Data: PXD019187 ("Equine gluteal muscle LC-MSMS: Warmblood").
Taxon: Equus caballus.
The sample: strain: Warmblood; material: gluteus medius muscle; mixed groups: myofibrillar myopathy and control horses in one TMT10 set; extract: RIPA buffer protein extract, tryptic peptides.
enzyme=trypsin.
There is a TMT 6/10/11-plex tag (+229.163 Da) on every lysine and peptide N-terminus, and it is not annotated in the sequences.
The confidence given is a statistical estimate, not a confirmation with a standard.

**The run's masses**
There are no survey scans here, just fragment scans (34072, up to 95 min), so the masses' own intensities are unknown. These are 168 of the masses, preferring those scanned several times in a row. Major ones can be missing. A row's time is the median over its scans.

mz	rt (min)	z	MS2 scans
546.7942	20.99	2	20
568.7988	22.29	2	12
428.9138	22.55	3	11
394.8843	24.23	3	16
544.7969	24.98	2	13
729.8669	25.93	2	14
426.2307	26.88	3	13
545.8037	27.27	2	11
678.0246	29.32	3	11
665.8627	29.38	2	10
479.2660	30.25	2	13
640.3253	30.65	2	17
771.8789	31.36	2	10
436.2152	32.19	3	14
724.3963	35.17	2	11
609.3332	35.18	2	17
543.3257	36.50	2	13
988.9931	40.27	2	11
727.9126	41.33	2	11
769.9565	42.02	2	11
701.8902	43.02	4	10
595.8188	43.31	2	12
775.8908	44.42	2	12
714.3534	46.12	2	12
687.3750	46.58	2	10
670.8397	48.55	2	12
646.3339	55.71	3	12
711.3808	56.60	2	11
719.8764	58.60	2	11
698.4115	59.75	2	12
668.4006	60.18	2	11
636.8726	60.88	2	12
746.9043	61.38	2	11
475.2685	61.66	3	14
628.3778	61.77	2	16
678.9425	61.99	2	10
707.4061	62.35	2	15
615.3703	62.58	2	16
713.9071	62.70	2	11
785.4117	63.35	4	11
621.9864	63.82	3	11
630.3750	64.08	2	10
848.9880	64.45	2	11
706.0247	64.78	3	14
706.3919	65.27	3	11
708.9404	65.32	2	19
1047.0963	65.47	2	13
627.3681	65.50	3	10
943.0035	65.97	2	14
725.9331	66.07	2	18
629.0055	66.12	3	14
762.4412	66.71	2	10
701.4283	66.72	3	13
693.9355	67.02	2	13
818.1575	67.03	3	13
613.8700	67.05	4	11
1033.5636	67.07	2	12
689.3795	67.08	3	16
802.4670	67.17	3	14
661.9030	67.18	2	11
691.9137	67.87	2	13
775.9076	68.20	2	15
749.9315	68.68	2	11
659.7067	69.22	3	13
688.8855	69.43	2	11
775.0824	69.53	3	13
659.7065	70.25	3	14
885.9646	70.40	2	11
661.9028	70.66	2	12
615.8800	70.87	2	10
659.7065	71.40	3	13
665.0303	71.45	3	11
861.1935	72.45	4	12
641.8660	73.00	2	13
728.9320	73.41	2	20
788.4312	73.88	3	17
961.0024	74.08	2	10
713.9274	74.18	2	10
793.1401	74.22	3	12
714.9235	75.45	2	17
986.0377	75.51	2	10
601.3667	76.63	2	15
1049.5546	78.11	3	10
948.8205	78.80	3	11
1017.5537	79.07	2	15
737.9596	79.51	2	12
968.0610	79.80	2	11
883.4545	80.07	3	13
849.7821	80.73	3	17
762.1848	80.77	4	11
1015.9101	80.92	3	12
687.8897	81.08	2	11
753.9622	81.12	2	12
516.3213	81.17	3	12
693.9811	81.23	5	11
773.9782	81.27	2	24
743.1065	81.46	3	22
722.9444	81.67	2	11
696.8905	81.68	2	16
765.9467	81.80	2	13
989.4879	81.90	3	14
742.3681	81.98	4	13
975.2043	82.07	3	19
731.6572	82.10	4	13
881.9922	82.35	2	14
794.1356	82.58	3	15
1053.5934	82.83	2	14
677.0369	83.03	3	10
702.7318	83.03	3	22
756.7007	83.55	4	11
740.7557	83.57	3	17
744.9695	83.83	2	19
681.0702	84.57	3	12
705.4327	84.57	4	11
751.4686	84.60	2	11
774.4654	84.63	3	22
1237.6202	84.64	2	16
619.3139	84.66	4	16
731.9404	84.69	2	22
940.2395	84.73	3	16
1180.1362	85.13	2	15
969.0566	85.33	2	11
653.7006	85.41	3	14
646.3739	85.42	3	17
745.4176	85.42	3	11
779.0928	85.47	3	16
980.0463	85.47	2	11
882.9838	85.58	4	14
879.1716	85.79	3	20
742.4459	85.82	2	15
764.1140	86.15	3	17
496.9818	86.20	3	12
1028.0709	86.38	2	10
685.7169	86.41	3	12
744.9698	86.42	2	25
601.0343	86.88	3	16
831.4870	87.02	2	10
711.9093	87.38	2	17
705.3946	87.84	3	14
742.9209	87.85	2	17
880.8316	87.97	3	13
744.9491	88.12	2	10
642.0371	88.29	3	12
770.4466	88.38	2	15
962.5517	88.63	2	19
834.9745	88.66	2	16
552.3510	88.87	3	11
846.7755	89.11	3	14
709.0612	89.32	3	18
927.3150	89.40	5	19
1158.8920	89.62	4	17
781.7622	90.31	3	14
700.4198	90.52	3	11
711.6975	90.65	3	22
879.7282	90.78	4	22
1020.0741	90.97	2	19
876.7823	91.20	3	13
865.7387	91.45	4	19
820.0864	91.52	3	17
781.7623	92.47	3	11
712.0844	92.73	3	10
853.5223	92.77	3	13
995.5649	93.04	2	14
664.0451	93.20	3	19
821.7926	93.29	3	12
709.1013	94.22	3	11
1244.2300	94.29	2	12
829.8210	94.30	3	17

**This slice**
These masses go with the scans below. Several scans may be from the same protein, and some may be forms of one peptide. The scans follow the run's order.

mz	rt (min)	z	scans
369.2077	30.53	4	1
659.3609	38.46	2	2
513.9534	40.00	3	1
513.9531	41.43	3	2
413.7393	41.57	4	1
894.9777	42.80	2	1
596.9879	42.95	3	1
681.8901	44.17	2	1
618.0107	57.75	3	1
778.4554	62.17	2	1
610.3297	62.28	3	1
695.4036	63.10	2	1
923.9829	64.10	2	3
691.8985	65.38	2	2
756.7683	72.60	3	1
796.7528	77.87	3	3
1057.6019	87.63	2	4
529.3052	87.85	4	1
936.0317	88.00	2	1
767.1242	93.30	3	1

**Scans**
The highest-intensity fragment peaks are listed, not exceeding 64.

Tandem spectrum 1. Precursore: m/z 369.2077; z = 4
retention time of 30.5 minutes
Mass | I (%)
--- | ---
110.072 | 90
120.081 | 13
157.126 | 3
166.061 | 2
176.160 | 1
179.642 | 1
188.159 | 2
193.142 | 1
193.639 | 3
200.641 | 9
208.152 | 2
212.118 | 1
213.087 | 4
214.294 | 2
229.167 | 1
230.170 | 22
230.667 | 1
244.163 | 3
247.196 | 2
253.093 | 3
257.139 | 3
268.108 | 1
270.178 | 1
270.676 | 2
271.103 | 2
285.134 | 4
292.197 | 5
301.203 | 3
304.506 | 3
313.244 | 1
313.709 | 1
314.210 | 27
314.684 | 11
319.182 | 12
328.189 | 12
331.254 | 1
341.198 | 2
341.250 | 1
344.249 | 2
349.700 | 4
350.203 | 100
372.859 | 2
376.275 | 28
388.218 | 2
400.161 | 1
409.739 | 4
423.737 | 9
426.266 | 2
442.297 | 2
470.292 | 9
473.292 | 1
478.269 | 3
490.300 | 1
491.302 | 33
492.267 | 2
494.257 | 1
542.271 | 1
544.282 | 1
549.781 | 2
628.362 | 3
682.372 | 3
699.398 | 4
Proposed sequence: RTPDFHDK
Estimated probability: 99%
Other possibilities: none in contention
Marked peaks: 350.20: b4^2; 110.07: imm(H); 491.30: y2; 376.28: y1; 230.17: whole tag; 120.08: imm(F); 314.68: y3^2; 470.29: b2-NH3; 423.74: b5^2; 285.13: int FH; 213.09: int PD; 699.40: b4; 257.14: int FH-CO; 253.09: int HD; 244.16: b2^2; 682.37: b4-NH3; 628.36: y3; 193.64: b1^2; 492.27: b6^2; 341.20: b4-H2O^2; 388.22: y4^2; 549.78: b7^2; 494.26: y6^2; 473.29: y2-H2O; 400.16: int DFH

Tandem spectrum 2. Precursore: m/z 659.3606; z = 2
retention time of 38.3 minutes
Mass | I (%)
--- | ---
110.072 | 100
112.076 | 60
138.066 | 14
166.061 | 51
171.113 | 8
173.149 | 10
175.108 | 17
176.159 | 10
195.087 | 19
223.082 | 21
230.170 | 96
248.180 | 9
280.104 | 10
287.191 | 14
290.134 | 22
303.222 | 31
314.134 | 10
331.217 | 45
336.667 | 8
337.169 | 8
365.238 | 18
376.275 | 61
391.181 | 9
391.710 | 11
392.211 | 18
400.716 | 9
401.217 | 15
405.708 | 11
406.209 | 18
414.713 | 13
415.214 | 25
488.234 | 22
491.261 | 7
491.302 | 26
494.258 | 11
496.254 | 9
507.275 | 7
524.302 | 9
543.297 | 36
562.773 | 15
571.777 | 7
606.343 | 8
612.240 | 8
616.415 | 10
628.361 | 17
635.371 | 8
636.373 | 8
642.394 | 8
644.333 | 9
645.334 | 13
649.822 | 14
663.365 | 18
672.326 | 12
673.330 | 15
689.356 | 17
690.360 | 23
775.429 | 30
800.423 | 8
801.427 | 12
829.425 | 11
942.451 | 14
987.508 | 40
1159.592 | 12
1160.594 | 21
Against scan 1, the neutral mass is about 156.10 Da lighter. Recurring here: scan 1's y1, y2, y3 and y6^2. Moved by the same mass: scan 1's b4 to 543.30 (b3 here).
Proposed sequence: TPDFHDK
Estimated probability: 99%
Other possibilities: none in contention
Marked peaks: 110.07: imm(H); 230.17: whole tag; 376.28: y1; 331.22: b1; 987.51: y6; 543.30: b3; 303.22: a1; 775.43: y4; 491.30: y2; 690.36: b4; 628.36: y3; 942.45: b6; 494.26: y6^2; 612.24: int PDFHD

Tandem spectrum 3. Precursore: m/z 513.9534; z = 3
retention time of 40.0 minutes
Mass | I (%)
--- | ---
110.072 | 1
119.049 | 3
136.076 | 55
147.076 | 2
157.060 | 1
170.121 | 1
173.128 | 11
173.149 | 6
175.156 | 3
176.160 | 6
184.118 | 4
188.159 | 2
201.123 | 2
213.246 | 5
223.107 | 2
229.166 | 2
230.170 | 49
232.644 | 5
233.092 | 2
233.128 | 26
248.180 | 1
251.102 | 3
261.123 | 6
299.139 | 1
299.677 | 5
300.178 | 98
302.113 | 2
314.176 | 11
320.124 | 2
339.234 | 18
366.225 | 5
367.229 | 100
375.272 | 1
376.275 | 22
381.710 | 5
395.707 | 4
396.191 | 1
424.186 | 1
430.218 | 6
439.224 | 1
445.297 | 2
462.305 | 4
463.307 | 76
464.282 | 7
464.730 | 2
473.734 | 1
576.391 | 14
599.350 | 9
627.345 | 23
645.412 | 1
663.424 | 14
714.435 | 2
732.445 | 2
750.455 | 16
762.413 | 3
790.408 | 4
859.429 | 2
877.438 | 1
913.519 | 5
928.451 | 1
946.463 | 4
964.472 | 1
Proposed sequence: HPYYSSISK
Estimated probability: 99%
Other possibilities: none in contention
Marked peaks: 367.23: b1; 463.31: y2; 136.08: imm(Y); 230.17: whole tag; 233.13: int PY-CO; 627.35: b3; 376.28: y1; 339.23: a1; 750.46: y5; 576.39: y3; 663.42: y4; 314.18: b3^2; 173.13: int SI-CO; 599.35: a3; 464.28: b2; 261.12: int PY; 430.22: b5-H2O^2; 913.52: y6; 232.64: b2^2; 395.71: b4^2; 790.41: b4; 946.46: b6-H2O; 184.12: b1^2; 762.41: a4; 251.10: int YS; 732.45: y5-H2O; 859.43: b5-H2O; 223.11: int YS-CO; 201.12: int SI; 445.30: y2-H2O; 233.09: int YS-H2O; 110.07: imm(H); 439.22: b5^2; 877.44: b5; 424.19: int PYY; 473.73: b6-H2O^2; 964.47: b6; 645.41: y4-H2O

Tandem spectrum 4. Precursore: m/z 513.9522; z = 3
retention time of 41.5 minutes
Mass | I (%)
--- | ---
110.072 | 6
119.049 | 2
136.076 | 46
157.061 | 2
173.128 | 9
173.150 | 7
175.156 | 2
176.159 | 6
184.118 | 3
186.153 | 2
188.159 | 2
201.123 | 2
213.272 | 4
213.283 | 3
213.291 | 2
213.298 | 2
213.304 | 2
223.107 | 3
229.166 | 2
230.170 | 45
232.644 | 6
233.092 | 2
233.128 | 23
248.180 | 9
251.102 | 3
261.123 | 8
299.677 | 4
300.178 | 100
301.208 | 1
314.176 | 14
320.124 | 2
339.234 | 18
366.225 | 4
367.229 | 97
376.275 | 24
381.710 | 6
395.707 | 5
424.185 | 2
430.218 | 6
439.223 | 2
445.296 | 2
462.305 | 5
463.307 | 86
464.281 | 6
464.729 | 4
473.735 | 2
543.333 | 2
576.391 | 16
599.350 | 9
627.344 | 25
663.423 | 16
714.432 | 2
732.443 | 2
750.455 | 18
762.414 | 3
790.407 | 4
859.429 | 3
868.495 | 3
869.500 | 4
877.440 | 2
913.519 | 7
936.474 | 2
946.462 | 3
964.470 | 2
The same precursor as scan 3, but 2 min later. Shared peaks include that scan's b5^2, b6, y1, y2, y3, y4, y5 and y6.
Proposed sequence: HPYYSSISK
Estimated probability: 99%
Other possibilities: none in contention
Marked peaks: 367.23: b1; 463.31: y2; 136.08: imm(Y); 230.17: whole tag; 627.34: b3; 376.28: y1; 233.13: int PY-CO; 339.23: a1; 750.46: y5; 663.42: y4; 576.39: y3; 314.18: b3^2; 173.13: int SI-CO; 599.35: a3; 261.12: int PY; 913.52: y6; 464.28: b2; 430.22: b5-H2O^2; 232.64: b2^2; 110.07: imm(H); 395.71: b4^2; 790.41: b4; 946.46: b6-H2O; 762.41: a4; 251.10: int YS; 184.12: b1^2; 859.43: b5-H2O; 223.11: int YS-CO; 439.22: b5^2; 233.09: int YS-H2O; 201.12: int SI; 473.74: b6-H2O^2; 424.19: int PYY; 732.44: y5-H2O; 877.44: b5; 445.30: y2-H2O; 964.47: b6; 936.47: a6

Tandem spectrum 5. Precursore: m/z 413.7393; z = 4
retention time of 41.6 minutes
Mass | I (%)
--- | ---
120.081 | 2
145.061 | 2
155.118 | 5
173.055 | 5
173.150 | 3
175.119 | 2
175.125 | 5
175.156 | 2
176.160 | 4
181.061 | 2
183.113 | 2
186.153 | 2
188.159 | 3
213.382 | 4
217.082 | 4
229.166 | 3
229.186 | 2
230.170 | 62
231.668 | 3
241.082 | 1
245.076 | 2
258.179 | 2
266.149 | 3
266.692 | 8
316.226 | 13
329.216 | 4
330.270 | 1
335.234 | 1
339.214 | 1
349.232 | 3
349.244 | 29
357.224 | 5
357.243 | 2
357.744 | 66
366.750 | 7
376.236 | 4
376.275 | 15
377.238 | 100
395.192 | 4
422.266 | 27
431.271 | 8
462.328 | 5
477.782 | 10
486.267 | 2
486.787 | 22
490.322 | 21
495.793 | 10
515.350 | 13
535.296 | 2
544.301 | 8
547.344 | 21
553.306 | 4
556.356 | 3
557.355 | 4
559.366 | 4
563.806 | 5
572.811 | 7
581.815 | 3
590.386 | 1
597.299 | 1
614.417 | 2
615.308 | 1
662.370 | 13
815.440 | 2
Proposed sequence: FLGDEETVRK
Estimated probability: 99%
Other possibilities: none in contention
Marked peaks: 377.24: b1; 357.74: y4-H2O^2; 230.17: whole tag; 349.24: a1; 422.27: y5-H2O^2; 486.79: y6-H2O^2; 547.34: b3; 490.32: b2; 376.28: y1; 316.23: y3^2; 662.37: b4; 515.35: y2-NH3; 495.79: y6^2; 431.27: y5^2; 544.30: y7-H2O^2; 266.69: y2^2; 572.81: y8-H2O^2; 366.75: y4^2; 357.22: int TVR; 462.33: a2; 173.06: int GD; 553.31: y7^2; 217.08: int DE-CO; 581.82: y8^2; 120.08: imm(F); 145.06: int GD-CO; 245.08: int DE; 614.42: y3-NH3; 486.27: int ETVR; 258.18: y2-NH3^2; 339.21: int TVR-H2O

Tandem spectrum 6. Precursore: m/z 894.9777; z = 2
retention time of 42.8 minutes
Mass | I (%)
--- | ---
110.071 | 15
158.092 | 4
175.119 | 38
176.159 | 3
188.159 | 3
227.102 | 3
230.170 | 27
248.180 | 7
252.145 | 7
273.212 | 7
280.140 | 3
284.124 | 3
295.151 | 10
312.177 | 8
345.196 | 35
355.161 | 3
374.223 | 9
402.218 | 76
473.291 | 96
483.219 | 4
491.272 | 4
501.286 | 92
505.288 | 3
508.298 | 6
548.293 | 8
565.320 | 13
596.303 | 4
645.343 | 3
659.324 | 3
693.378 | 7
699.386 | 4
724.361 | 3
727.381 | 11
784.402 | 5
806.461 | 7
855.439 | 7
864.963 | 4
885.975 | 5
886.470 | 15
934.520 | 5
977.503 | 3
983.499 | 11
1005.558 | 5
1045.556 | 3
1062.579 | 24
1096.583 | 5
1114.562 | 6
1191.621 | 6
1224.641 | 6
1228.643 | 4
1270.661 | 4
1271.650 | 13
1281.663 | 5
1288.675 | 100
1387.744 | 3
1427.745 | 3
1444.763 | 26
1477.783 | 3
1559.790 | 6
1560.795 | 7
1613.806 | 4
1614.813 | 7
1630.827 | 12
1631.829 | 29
Proposed sequence: DGVPEGAQLQGPVHR
Estimated probability: 99%
Other possibilities: none in contention
Marked peaks: 1288.68: y12; 473.29: a3; 501.29: b3; 402.22: b2; 175.12: y1; 345.20: b1; 230.17: whole tag; 1444.76: y14; 1062.58: y10; 110.07: imm(H); 886.47: prec-NH3^2; 565.32: y5; 1271.65: y12-NH3; 983.50: b8; 727.38: b5; 295.15: y2-NH3; 374.22: a2; 548.29: y5-NH3; 312.18: y2; 855.44: b7; 806.46: y7; 693.38: y6; 1191.62: y11; 1224.64: b10; 508.30: y4; 885.98: prec-H2O^2; 1096.58: b9; 1281.66: b11; 784.40: b6; 934.52: y8; 1005.56: y9; 483.22: int PEGAQ; 1270.66: y12-H2O; 699.39: a5; 491.27: y4-NH3; 158.09: y1-NH3; 596.30: int PEGAQL; 1387.74: y13; 1477.78: b13; 355.16: int PEGA; 1045.56: y10-NH3; 227.10: int PE; 284.12: int PEG; 1427.75: y14-NH3

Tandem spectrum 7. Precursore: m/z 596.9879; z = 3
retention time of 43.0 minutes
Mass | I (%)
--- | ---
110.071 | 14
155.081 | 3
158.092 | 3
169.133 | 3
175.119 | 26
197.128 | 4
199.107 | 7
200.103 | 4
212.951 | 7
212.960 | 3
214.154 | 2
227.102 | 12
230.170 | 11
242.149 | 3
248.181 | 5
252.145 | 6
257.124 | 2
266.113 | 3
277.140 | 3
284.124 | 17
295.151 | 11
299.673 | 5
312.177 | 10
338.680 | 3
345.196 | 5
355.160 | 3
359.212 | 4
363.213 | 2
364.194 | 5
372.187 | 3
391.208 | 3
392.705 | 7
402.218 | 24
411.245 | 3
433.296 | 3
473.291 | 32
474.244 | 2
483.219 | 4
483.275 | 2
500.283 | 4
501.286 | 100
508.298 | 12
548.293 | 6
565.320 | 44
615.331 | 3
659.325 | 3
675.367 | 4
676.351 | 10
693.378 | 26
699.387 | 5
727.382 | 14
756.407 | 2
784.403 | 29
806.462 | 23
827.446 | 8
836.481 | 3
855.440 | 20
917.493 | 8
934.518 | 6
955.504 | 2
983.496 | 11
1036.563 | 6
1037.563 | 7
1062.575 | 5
The same neutral mass as scan 6, at another charge and at about the same time. The peaks in common include scan 6's y1, y2, y4, y5, y6, y7, y8 and y10.
Proposed sequence: DGVPEGAQLQGPVHR
Estimated probability: 99%
Other possibilities: none in contention
Marked peaks: 501.29: b3; 565.32: y5; 473.29: a3; 784.40: b6; 693.38: y6; 175.12: y1; 402.22: b2; 806.46: y7; 855.44: b7; 284.12: int PEG; 110.07: imm(H); 727.38: b5; 508.30: y4; 227.10: int PE; 983.50: b8; 295.15: y2-NH3; 230.17: whole tag; 676.35: y6-NH3; 312.18: y2; 917.49: y8-NH3; 827.45: a7; 199.11: int PE-CO; 934.52: y8; 548.29: y5-NH3; 699.39: a5; 345.20: b1; 1062.58: y10; 200.10: int AQ; 483.22: int PEGAQ; 197.13: int VP; 155.08: int GP; 411.25: y3; 355.16: int PEGA; 391.21: int GPVH; 266.11: int PEG-H2O; 169.13: int VP-CO; 338.68: y6-NH3^2; 242.15: int QL; 158.09: y1-NH3; 257.12: int GAQ; 756.41: a6; 214.15: int QL-CO; 483.28: b3-H2O; 955.50: a8

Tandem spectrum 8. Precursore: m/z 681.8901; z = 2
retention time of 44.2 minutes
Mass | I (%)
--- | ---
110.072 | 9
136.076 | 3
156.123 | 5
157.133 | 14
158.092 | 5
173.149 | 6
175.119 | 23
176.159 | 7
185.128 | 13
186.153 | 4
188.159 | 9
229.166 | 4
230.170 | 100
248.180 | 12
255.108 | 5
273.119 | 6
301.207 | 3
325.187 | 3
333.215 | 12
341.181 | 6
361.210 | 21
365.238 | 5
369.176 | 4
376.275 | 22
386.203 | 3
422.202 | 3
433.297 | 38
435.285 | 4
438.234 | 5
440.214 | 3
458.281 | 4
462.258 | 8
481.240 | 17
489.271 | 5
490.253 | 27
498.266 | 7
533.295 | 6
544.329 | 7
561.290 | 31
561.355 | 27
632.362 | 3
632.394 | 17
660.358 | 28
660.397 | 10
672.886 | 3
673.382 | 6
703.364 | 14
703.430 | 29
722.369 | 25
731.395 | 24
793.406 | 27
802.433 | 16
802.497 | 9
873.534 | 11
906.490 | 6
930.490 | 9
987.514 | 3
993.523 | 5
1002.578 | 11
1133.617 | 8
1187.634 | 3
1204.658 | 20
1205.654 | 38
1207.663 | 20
Proposed sequence: MEAVAAQGK
Estimated probability: 99%
Other possibilities: none in contention
Marked peaks: 230.17: whole tag; 433.30: y2; 561.29: b3; 703.43: y5; 660.36: b4; 490.25: b2; 561.36: y3; 731.40: b5; 376.28: y1; 361.21: b1; 632.39: y4; 802.43: b6; 333.22: a1; 873.53: y7; 1002.58: y8; 930.49: b7; 802.50: y6; 462.26: a2; 544.33: y3-NH3; 533.30: a3; 673.38: prec-NH3^2; 632.36: a4; 672.89: prec-H2O^2; 987.51: b8

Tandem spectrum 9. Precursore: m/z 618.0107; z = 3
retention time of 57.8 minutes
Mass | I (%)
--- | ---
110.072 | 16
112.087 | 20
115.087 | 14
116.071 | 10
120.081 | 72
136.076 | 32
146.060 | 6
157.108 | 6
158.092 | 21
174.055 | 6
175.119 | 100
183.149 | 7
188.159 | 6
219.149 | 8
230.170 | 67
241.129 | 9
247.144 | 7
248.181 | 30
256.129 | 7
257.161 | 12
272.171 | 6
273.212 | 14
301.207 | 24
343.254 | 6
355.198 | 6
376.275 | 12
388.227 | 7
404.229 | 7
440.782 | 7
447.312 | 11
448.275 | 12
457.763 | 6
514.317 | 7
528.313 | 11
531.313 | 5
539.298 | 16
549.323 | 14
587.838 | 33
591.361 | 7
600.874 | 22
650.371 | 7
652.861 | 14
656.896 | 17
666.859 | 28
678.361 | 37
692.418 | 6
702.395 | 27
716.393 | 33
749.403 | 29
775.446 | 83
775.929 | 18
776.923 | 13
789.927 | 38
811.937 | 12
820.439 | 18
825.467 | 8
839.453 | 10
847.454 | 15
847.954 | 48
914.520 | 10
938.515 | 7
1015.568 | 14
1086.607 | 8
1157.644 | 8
Proposed sequence: AFTEAATRPSAVFVR
Estimated probability: 99%
Other possibilities: none in contention
Marked peaks: 175.12: y1; 775.45: y7; 120.08: imm(F); 230.17: whole tag; 789.93: b13^2; 678.36: b4; 587.84: y11^2; 716.39: b12^2; 749.40: b5; 666.86: b11^2; 301.21: b1; 158.09: y1-NH3; 112.09: imm(R-NH3); 820.44: b6; 539.30: b8^2; 549.32: b3; 273.21: a1; 1015.57: y9-NH3; 448.28: b2; 257.16: y2-NH3; 914.52: y8-NH3; 219.15: int VF-CO; 1086.61: y10-NH3; 1157.64: y11-NH3; 650.37: a4; 247.14: int VF; 256.13: int PSA; 388.23: y7^2; 404.23: y3-NH3; 591.36: y5; 355.20: int PSAV; 457.76: y8-NH3^2; 157.11: y1-H2O; 531.31: b3-H2O

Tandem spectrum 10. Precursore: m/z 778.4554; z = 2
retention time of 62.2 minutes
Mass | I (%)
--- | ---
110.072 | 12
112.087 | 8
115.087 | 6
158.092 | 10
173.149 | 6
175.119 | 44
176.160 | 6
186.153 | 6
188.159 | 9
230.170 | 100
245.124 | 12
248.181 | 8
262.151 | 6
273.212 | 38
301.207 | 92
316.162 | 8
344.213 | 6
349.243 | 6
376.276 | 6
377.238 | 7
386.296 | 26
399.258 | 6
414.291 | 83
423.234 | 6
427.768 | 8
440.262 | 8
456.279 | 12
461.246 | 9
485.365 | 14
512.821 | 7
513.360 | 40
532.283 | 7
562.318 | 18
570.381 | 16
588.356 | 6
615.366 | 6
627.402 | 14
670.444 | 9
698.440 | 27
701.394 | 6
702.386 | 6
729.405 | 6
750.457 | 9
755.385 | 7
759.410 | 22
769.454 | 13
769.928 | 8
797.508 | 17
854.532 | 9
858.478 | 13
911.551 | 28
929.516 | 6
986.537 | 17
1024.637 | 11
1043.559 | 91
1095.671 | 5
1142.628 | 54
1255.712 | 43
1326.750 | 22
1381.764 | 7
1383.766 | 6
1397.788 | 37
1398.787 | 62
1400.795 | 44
Proposed sequence: ALVGGAVGGLAGAASR
Estimated probability: 99%
Other possibilities: none in contention
Marked peaks: 230.17: whole tag; 301.21: b1; 1043.56: y13; 414.29: b2; 1142.63: y14; 175.12: y1; 1255.71: y15; 513.36: b3; 273.21: a1; 911.55: b9; 698.44: b6; 386.30: a2; 759.41: y9; 797.51: b7; 986.54: y12; 570.38: b4; 485.37: a3; 627.40: b5; 858.48: y10; 769.45: prec-H2O^2; 245.12: y2-NH3; 1024.64: b10; 158.09: y1-NH3; 461.25: y5; 854.53: b8; 670.44: a6; 112.09: imm(R-NH3); 316.16: y3-NH3; 532.28: y6; 702.39: y8; 262.15: y2; 929.52: y11; 1095.67: b11

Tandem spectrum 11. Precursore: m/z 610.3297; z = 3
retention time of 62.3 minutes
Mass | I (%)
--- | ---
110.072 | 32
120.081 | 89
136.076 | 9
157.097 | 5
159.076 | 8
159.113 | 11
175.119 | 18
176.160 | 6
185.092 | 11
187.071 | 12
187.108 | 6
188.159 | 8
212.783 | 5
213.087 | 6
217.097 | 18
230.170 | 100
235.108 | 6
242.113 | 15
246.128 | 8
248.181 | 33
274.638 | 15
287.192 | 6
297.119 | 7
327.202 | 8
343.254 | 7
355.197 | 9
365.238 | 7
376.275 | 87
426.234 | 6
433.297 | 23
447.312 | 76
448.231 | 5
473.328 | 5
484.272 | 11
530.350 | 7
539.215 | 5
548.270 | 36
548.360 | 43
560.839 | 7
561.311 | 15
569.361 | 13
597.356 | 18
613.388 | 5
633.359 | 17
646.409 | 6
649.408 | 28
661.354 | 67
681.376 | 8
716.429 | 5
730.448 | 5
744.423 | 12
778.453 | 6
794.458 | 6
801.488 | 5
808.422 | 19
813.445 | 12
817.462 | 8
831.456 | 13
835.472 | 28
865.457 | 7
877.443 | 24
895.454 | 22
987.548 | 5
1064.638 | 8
Proposed sequence: GM[Oxidation]GGLFSVGETTAK
Estimated probability: 99%
Other possibilities: none in contention
Marked peaks: 230.17: whole tag; 120.08: imm(F); 376.28: y1; 447.31: y2; 661.35: b5; 548.36: y3; 548.27: b4; 835.47: y6; 649.41: y4; 877.44: b7-H2O; 895.45: b7; 808.42: b6; 217.10: int FS-H2O; 597.36: b5-CH4SO; 633.36: a5; 831.46: b7-CH4SO; 187.07: int GE; 744.42: b6-CH4SO; 484.27: b4-CH4SO; 159.11: int SV-CO; 159.08: int GE-CO; 817.46: y6-H2O; 530.35: y3-H2O; 778.45: y5; 287.19: b1; 235.11: int FS; 187.11: int SV; 157.10: int VG; 987.55: b9-CH4SO

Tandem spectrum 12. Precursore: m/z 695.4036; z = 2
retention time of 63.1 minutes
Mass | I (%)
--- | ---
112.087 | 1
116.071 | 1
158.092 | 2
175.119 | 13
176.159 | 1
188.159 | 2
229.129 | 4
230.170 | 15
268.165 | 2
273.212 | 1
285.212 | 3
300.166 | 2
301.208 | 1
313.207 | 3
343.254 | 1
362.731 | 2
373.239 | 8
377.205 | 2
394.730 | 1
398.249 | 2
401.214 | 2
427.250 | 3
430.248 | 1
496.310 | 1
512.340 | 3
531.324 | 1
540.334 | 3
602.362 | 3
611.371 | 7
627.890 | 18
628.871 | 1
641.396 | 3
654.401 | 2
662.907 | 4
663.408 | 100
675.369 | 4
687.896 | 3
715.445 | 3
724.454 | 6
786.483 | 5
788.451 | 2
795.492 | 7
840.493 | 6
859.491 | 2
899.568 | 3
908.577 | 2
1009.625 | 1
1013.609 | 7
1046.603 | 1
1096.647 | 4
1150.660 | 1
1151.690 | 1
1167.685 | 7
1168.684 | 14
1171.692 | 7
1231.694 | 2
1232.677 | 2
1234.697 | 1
Proposed sequence: M[Oxidation]NLAIALTAAR
Estimated probability: 99%
Other possibilities: none in contention
Marked peaks: 663.41: prec-CH4SO^2; 230.17: whole tag; 175.12: y1; 611.37: b4-CH4SO; 1013.61: y10; 795.49: b6-CH4SO; 724.45: b5-CH4SO; 786.48: y8; 229.13: y2-NH3; 675.37: b4; 427.25: b2-CH4SO; 602.36: y6; 540.33: b3-CH4SO; 715.45: y7; 899.57: y9; 908.58: b7-CH4SO; 158.09: y1-NH3; 859.49: b6; 788.45: b5; 377.21: b1; 300.17: y3-NH3; 401.21: y4-NH3; 112.09: imm(R-NH3); 1009.63: b8-CH4SO; 1151.69: b10-CH4SO; 531.32: y5

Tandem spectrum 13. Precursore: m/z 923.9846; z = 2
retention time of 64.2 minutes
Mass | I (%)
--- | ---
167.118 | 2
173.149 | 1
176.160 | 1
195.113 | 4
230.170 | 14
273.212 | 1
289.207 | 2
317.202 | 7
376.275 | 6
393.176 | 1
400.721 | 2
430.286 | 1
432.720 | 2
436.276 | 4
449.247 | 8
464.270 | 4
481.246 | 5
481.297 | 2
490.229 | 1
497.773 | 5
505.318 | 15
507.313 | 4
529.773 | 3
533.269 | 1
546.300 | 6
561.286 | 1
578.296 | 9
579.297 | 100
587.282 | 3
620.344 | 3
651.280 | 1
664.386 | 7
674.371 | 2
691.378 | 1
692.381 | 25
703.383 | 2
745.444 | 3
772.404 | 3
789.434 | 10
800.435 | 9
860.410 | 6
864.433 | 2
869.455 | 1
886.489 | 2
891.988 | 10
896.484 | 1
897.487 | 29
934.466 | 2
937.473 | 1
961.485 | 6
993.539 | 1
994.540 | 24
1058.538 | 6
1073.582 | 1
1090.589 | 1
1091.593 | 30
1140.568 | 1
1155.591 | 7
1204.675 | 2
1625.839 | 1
Proposed sequence: SFDIPPPPM[Oxidation]DEK
Estimated probability: 99%
Other possibilities: none in contention
Marked peaks: 579.30: b3; 1091.59: y8-CH4SO; 897.49: y6-CH4SO; 692.38: b4; 994.54: y7-CH4SO; 505.32: y2; 230.17: whole tag; 891.99: prec-CH4SO^2; 789.43: b5; 578.30: y8^2; 800.44: y5-CH4SO; 449.25: y6-CH4SO^2; 317.20: b1; 1155.59: y8; 664.39: a4; 546.30: y8-CH4SO^2; 961.49: y6; 1058.54: y7; 376.28: y1; 497.77: y7-CH4SO^2; 481.25: y6^2; 464.27: b2; 436.28: a2; 195.11: int PP; 529.77: y7^2; 620.34: y3; 1204.68: y9-CH4SO; 289.21: a1; 864.43: y5; 886.49: b6; 167.12: int PP-CO; 703.38: y4-CH4SO; 674.37: b4-H2O; 561.29: b3-H2O; 651.28: int PPPPM[Oxidation]D

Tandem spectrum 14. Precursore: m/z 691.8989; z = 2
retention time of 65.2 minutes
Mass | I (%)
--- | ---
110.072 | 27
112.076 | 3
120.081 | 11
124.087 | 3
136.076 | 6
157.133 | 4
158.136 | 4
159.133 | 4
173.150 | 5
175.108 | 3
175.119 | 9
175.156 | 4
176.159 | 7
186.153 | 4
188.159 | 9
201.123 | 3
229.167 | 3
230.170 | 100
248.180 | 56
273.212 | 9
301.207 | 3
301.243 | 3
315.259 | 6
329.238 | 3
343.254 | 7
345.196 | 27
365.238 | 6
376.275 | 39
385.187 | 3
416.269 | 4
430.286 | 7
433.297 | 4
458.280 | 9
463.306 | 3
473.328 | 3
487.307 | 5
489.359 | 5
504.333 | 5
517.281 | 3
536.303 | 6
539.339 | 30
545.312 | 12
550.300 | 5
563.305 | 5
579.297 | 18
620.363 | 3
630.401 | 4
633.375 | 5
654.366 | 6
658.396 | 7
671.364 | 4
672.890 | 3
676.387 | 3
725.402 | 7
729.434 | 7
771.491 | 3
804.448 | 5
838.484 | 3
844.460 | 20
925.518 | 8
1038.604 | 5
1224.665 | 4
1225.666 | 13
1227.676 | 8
Proposed sequence: DISLADYK
Estimated probability: 99%
Other possibilities: none in contention
Marked peaks: 230.17: whole tag; 376.28: y1; 539.34: y2; 345.20: b1; 844.46: b6; 545.31: b3; 458.28: b2; 925.52: y6; 430.29: a2; 725.40: y4; 658.40: b4; 729.43: b5; 136.08: imm(Y); 654.37: y3; 1038.60: y7; 630.40: a4; 838.48: y5

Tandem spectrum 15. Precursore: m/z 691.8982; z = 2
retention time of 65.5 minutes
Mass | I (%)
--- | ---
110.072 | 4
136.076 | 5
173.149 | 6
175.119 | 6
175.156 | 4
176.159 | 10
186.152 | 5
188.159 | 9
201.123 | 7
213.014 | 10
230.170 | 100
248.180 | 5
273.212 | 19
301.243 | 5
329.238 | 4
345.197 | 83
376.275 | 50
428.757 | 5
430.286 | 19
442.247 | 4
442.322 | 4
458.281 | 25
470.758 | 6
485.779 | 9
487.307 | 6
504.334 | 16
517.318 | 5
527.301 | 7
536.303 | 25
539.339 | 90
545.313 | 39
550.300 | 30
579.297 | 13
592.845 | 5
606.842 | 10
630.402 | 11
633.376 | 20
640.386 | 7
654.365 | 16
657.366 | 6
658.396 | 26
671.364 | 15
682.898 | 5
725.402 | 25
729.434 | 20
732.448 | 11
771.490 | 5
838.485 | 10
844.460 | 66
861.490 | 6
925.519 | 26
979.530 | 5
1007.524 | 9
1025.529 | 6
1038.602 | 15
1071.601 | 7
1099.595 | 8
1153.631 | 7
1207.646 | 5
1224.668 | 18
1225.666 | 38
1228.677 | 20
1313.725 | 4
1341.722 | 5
Same precursor as scan 14 and at about the same time. The peaks in common include that scan's b6, y1, y2, y3, y4, y5, y6 and y7.
Proposed sequence: DISLADYK
Estimated probability: 99%
Other possibilities: none in contention
Marked peaks: 230.17: whole tag; 539.34: y2; 345.20: b1; 844.46: b6; 376.28: y1; 545.31: b3; 925.52: y6; 658.40: b4; 458.28: b2; 725.40: y4; 729.43: b5; 430.29: a2; 654.37: y3; 1038.60: y7; 630.40: a4; 838.49: y5; 1007.52: b7; 527.30: b3-H2O; 201.12: int IS; 640.39: b4-H2O; 979.53: a7; 517.32: a3; 136.08: imm(Y); 682.90: prec-H2O^2

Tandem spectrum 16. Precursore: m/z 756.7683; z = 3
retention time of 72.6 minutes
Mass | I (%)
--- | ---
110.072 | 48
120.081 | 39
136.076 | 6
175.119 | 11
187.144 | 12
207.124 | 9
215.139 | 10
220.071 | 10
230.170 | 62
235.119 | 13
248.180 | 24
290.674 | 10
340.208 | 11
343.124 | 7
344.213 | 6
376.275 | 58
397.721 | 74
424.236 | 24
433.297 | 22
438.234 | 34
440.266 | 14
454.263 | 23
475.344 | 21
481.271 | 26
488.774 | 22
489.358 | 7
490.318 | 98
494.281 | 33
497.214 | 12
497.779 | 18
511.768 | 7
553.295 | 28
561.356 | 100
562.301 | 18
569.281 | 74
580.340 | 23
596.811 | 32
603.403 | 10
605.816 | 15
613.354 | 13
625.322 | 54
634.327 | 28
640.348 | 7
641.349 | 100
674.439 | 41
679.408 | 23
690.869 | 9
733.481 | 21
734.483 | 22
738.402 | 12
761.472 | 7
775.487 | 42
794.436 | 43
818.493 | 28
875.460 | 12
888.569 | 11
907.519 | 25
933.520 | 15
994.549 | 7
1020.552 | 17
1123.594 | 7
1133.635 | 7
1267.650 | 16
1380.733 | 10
Proposed sequence: NHVVDISESGLITIAGGK
Estimated probability: 99%
Other possibilities: none in contention
Marked peaks: 561.36: y4; 490.32: y3; 397.72: b5^2; 230.17: whole tag; 376.28: y1; 625.32: b10-H2O^2; 110.07: imm(H); 794.44: b5; 775.49: y6; 674.44: y5; 596.81: b9-H2O^2; 634.33: b10^2; 553.30: b8-H2O^2; 481.27: b2; 907.52: b6; 454.26: b6^2; 580.34: b3; 679.41: b4; 433.30: y2; 488.77: b7-H2O^2; 562.30: b8^2; 497.78: b7^2; 1267.65: b10; 605.82: b9^2; 187.14: int IT-CO; 738.40: b12-H2O^2; 888.57: y7; 340.21: b4^2; 215.14: int IT; 290.67: b3^2; 1380.73: b11; 690.87: b11^2; 994.55: b7; 1123.59: b8; 344.21: b1

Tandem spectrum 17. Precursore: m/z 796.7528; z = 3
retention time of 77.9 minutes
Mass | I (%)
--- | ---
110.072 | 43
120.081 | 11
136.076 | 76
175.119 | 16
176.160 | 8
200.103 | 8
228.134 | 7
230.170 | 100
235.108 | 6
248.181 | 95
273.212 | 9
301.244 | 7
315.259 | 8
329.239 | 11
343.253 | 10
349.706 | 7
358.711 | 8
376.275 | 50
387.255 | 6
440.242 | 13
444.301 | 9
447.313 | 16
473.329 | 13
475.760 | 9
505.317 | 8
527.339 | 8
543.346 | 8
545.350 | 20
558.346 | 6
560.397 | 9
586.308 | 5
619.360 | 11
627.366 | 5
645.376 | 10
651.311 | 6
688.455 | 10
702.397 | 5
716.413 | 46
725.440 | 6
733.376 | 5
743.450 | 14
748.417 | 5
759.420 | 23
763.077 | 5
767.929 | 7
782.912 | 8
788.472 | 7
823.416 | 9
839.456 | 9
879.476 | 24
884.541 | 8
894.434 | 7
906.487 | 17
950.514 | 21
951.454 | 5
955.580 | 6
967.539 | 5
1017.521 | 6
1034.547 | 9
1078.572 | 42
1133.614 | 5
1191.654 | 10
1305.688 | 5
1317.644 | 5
Proposed sequence: VTQSAYAQIVQFGM[Oxidation]NEK
Estimated probability: 99%
Other possibilities: none in contention
Marked peaks: 230.17: whole tag; 136.08: imm(Y); 376.28: y1; 716.41: b5; 1078.57: b8; 879.48: b6; 759.42: y5-CH4SO; 950.51: b7; 906.49: y6-CH4SO; 619.36: y3; 120.08: imm(F); 329.24: b1; 1191.65: b9; 645.38: b4; 823.42: y5; 1034.55: y7-CH4SO; 505.32: y2; 301.24: a1; 558.35: b3; 1133.61: y8-CH4SO; 702.40: y4-CH4SO; 627.37: b4-H2O

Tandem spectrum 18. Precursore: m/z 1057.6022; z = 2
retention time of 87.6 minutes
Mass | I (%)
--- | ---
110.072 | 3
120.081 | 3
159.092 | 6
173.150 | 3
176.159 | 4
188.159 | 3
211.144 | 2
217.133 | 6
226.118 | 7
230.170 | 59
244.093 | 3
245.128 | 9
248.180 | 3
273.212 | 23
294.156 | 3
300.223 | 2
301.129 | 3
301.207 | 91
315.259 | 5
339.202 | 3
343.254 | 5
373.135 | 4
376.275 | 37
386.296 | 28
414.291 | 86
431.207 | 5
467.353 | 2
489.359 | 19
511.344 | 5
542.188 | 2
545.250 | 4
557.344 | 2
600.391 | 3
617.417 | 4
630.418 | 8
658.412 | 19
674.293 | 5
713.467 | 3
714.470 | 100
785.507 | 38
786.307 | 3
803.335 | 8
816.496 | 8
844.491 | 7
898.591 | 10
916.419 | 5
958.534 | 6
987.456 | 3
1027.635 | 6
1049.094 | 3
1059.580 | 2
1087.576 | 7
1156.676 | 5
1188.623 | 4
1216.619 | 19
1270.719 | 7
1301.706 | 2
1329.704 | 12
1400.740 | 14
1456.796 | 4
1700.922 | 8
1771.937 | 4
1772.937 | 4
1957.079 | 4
Proposed sequence: ALPFWNEEIAPQIK
Estimated probability: 99%
Other possibilities: none in contention
Marked peaks: 714.47: y4; 301.21: b1; 414.29: b2; 230.17: whole tag; 785.51: y5; 376.28: y1; 386.30: a2; 273.21: a1; 658.41: b4; 489.36: y2; 1216.62: b8; 1400.74: b10; 1329.70: b9; 898.59: y6; 245.13: int PF; 816.50: a5; 630.42: a4; 1700.92: y12; 803.34: int PFWNEE; 1087.58: b7; 844.49: b5; 226.12: int PQ; 1270.72: y9; 1027.64: y7; 958.53: b6; 217.13: int PF-CO; 159.09: imm(W); 511.34: b3; 674.29: int PFWNE; 1156.68: y8; 431.21: int PFW; 1188.62: a8; 545.25: int PFWN; 1456.80: y10; 373.14: int NEE; 617.42: y3; 244.09: int NE; 1049.09: prec-NH3^2; 339.20: int PQI; 301.13: int WN; 600.39: y3-NH3; 120.08: imm(F); 1301.71: a9; 1059.58: a7; 211.14: int LP

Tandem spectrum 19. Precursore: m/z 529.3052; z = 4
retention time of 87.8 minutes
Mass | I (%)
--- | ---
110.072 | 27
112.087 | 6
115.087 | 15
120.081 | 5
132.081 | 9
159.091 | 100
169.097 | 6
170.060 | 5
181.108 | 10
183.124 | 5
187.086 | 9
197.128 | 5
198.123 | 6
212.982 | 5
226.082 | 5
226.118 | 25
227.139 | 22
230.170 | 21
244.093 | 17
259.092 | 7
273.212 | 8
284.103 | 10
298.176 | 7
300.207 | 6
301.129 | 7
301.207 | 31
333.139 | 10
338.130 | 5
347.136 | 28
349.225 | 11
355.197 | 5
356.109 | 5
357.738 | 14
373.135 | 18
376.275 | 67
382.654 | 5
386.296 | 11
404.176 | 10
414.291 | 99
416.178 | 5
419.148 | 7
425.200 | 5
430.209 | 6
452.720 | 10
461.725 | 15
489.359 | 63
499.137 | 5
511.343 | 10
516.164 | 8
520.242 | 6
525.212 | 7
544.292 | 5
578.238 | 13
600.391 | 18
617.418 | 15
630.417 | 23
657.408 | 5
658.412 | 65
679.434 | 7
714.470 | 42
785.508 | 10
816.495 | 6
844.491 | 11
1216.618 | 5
Same neutral mass as scan 18, at another charge and at about the same time. Recurring here: scan 18's b4, b5, b8, y1, y2, y3, y4 and y5.
Proposed sequence: ALPFWNEEIAPQIK
Estimated probability: 99%
Other possibilities: none in contention
Marked peaks: 159.09: imm(W); 414.29: b2; 376.28: y1; 658.41: b4; 489.36: y2; 714.47: y4; 301.21: b1; 226.12: int PQ; 630.42: a4; 230.17: whole tag; 373.14: int NEE; 600.39: y3-NH3; 244.09: int NE; 617.42: y3; 357.74: y4^2; 844.49: b5; 349.23: y4-NH3^2; 386.30: a2; 785.51: y5; 511.34: b3; 273.21: a1; 301.13: int WN; 259.09: int EE; 816.50: a5; 169.10: int AP; 198.12: int PQ-CO; 544.29: int LPFW; 226.08: int NE-H2O; 1216.62: b8; 120.08: imm(F)

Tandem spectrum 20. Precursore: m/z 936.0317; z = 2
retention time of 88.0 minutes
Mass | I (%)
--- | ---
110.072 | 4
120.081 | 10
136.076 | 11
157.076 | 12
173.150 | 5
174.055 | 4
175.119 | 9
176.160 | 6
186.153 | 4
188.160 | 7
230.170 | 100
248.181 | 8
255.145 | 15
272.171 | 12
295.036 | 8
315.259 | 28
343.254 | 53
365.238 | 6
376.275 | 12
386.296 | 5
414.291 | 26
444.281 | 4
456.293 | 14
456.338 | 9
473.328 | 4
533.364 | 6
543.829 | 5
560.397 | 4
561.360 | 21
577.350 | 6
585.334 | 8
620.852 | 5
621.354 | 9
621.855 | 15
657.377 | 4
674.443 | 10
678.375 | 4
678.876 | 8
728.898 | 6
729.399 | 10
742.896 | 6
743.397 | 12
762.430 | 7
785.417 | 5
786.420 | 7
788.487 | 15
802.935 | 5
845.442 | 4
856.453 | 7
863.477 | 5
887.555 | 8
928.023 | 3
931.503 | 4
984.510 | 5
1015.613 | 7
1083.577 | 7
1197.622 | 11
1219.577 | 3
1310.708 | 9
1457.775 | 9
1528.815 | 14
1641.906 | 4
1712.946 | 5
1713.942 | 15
Proposed sequence: LAFLNVQAAEEALPR
Estimated probability: 99%
Other possibilities: none in contention
Marked peaks: 230.17: whole tag; 343.25: b1; 315.26: a1; 414.29: b2; 561.36: b3; 255.15: y2-NH3; 788.49: b5; 456.29: y4; 1528.82: y14; 272.17: y2; 1197.62: y11; 674.44: b4; 120.08: imm(F); 1457.78: y13; 175.12: y1; 1310.71: y12; 887.56: b6; 585.33: y5; 1083.58: y10; 1015.61: b7; 856.45: y8; 533.36: a3; 386.30: a2; 984.51: y9; 785.42: y7

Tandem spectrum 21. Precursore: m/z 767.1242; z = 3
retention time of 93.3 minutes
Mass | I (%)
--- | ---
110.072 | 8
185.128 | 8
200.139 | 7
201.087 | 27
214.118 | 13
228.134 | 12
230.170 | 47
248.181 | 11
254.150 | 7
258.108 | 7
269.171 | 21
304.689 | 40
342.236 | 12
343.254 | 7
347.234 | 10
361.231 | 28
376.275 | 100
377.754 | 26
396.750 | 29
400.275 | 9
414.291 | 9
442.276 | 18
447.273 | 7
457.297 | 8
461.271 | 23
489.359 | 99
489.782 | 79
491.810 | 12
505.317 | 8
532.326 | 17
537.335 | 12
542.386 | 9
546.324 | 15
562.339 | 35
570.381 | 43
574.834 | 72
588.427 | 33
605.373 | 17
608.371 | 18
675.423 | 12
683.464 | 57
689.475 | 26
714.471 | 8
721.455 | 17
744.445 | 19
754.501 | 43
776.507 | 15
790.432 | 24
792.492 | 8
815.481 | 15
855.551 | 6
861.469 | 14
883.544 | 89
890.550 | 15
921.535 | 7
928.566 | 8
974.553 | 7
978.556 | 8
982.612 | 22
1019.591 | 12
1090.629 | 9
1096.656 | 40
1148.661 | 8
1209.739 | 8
Proposed sequence: LGGIIAEVNLAENSTVIK
Estimated probability: 99%
Other possibilities: none in contention
Marked peaks: 376.28: y1; 489.36: y2; 883.54: b7; 683.46: b5; 230.17: whole tag; 570.38: b4; 754.50: b6; 1096.66: b9; 588.43: y3; 201.09: int AE; 689.48: y4; 982.61: b8; 776.51: y5; 890.55: y6; 214.12: int VN; 1019.59: y7; 228.13: int NL; 1090.63: y8; 400.28: b2; 542.39: a4; 185.13: int IA; 1209.74: b10; 457.30: b3; 200.14: int NL-CO; 343.25: b1; 855.55: a7

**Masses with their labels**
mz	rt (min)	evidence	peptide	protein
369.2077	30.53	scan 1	RTPDFHDK	COX7B
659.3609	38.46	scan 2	TPDFHDK	COX7B
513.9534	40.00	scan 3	HPYYSSISK	PGAM2
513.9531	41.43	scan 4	HPYYSSISK	PGAM2
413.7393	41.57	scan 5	FLGDEETVRK	PGAM2
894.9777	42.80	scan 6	DGVPEGAQLQGPVHR	DNA-binding protein A-like protein (K9KCY7)
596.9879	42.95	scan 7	DGVPEGAQLQGPVHR	DNA-binding protein A-like protein (K9KCY7)
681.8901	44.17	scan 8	MEAVAAQGK	PGAM2
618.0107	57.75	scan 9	AFTEAATRPSAVFVR	VPS13A
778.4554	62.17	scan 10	ALVGGAVGGLAGAASR	VPS13A
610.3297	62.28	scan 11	GM[Oxidation]GGLFSVGETTAK	AFG3L2
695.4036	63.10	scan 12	M[Oxidation]NLAIALTAAR	GPD2
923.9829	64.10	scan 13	SFDIPPPPM[Oxidation]DEK	PGAM2
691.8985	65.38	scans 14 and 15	DISLADYK	PRDX1
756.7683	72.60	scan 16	NHVVDISESGLITIAGGK	GPD2
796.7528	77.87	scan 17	VTQSAYAQIVQFGM[Oxidation]NEK	AFG3L2
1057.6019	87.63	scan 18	ALPFWNEEIAPQIK	PGAM2
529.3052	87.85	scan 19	ALPFWNEEIAPQIK	PGAM2
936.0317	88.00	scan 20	LAFLNVQAAEEALPR	GPD2
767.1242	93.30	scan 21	LGGIIAEVNLAENSTVIK	VPS13A

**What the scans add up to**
- Scans 1 and 2: 2 peptides of Cytochrome c oxidase subunit 7B, mitochondrial (COX7B, A0A9L0S3W6). These scans cover residues 57-64 of its 108 residues.
- Scans 3, 4, 5, 8, 13, 18 and 19: 5 peptides of Phosphoglycerate mutase (PGAM2, A0A9L0SBP2). These scans cover residues 118-138, 163-176, 232-241 and 243-251 of its 253 residues.
- Scans 9, 10 and 21: 3 peptides of Vacuolar protein sorting 13 homolog A (VPS13A, A0A5F5PGZ6). These scans cover residues 1833-1847, 2360-2377 and 2881-2896 of its 3148 residues.
- Scans 11 and 17: 2 peptides of AFG3 like matrix AAA peptidase subunit 2 (AFG3L2, A0A3Q2GTN7). These scans cover residues 287-300 and 685-701 of its 837 residues.
- Scans 12, 16 and 20: 3 peptides of Glycerol-3-phosphate dehydrogenase (GPD2, A0A9L0TKA5). These scans cover residues 228-238, 419-436 and 558-572 of its 794 residues.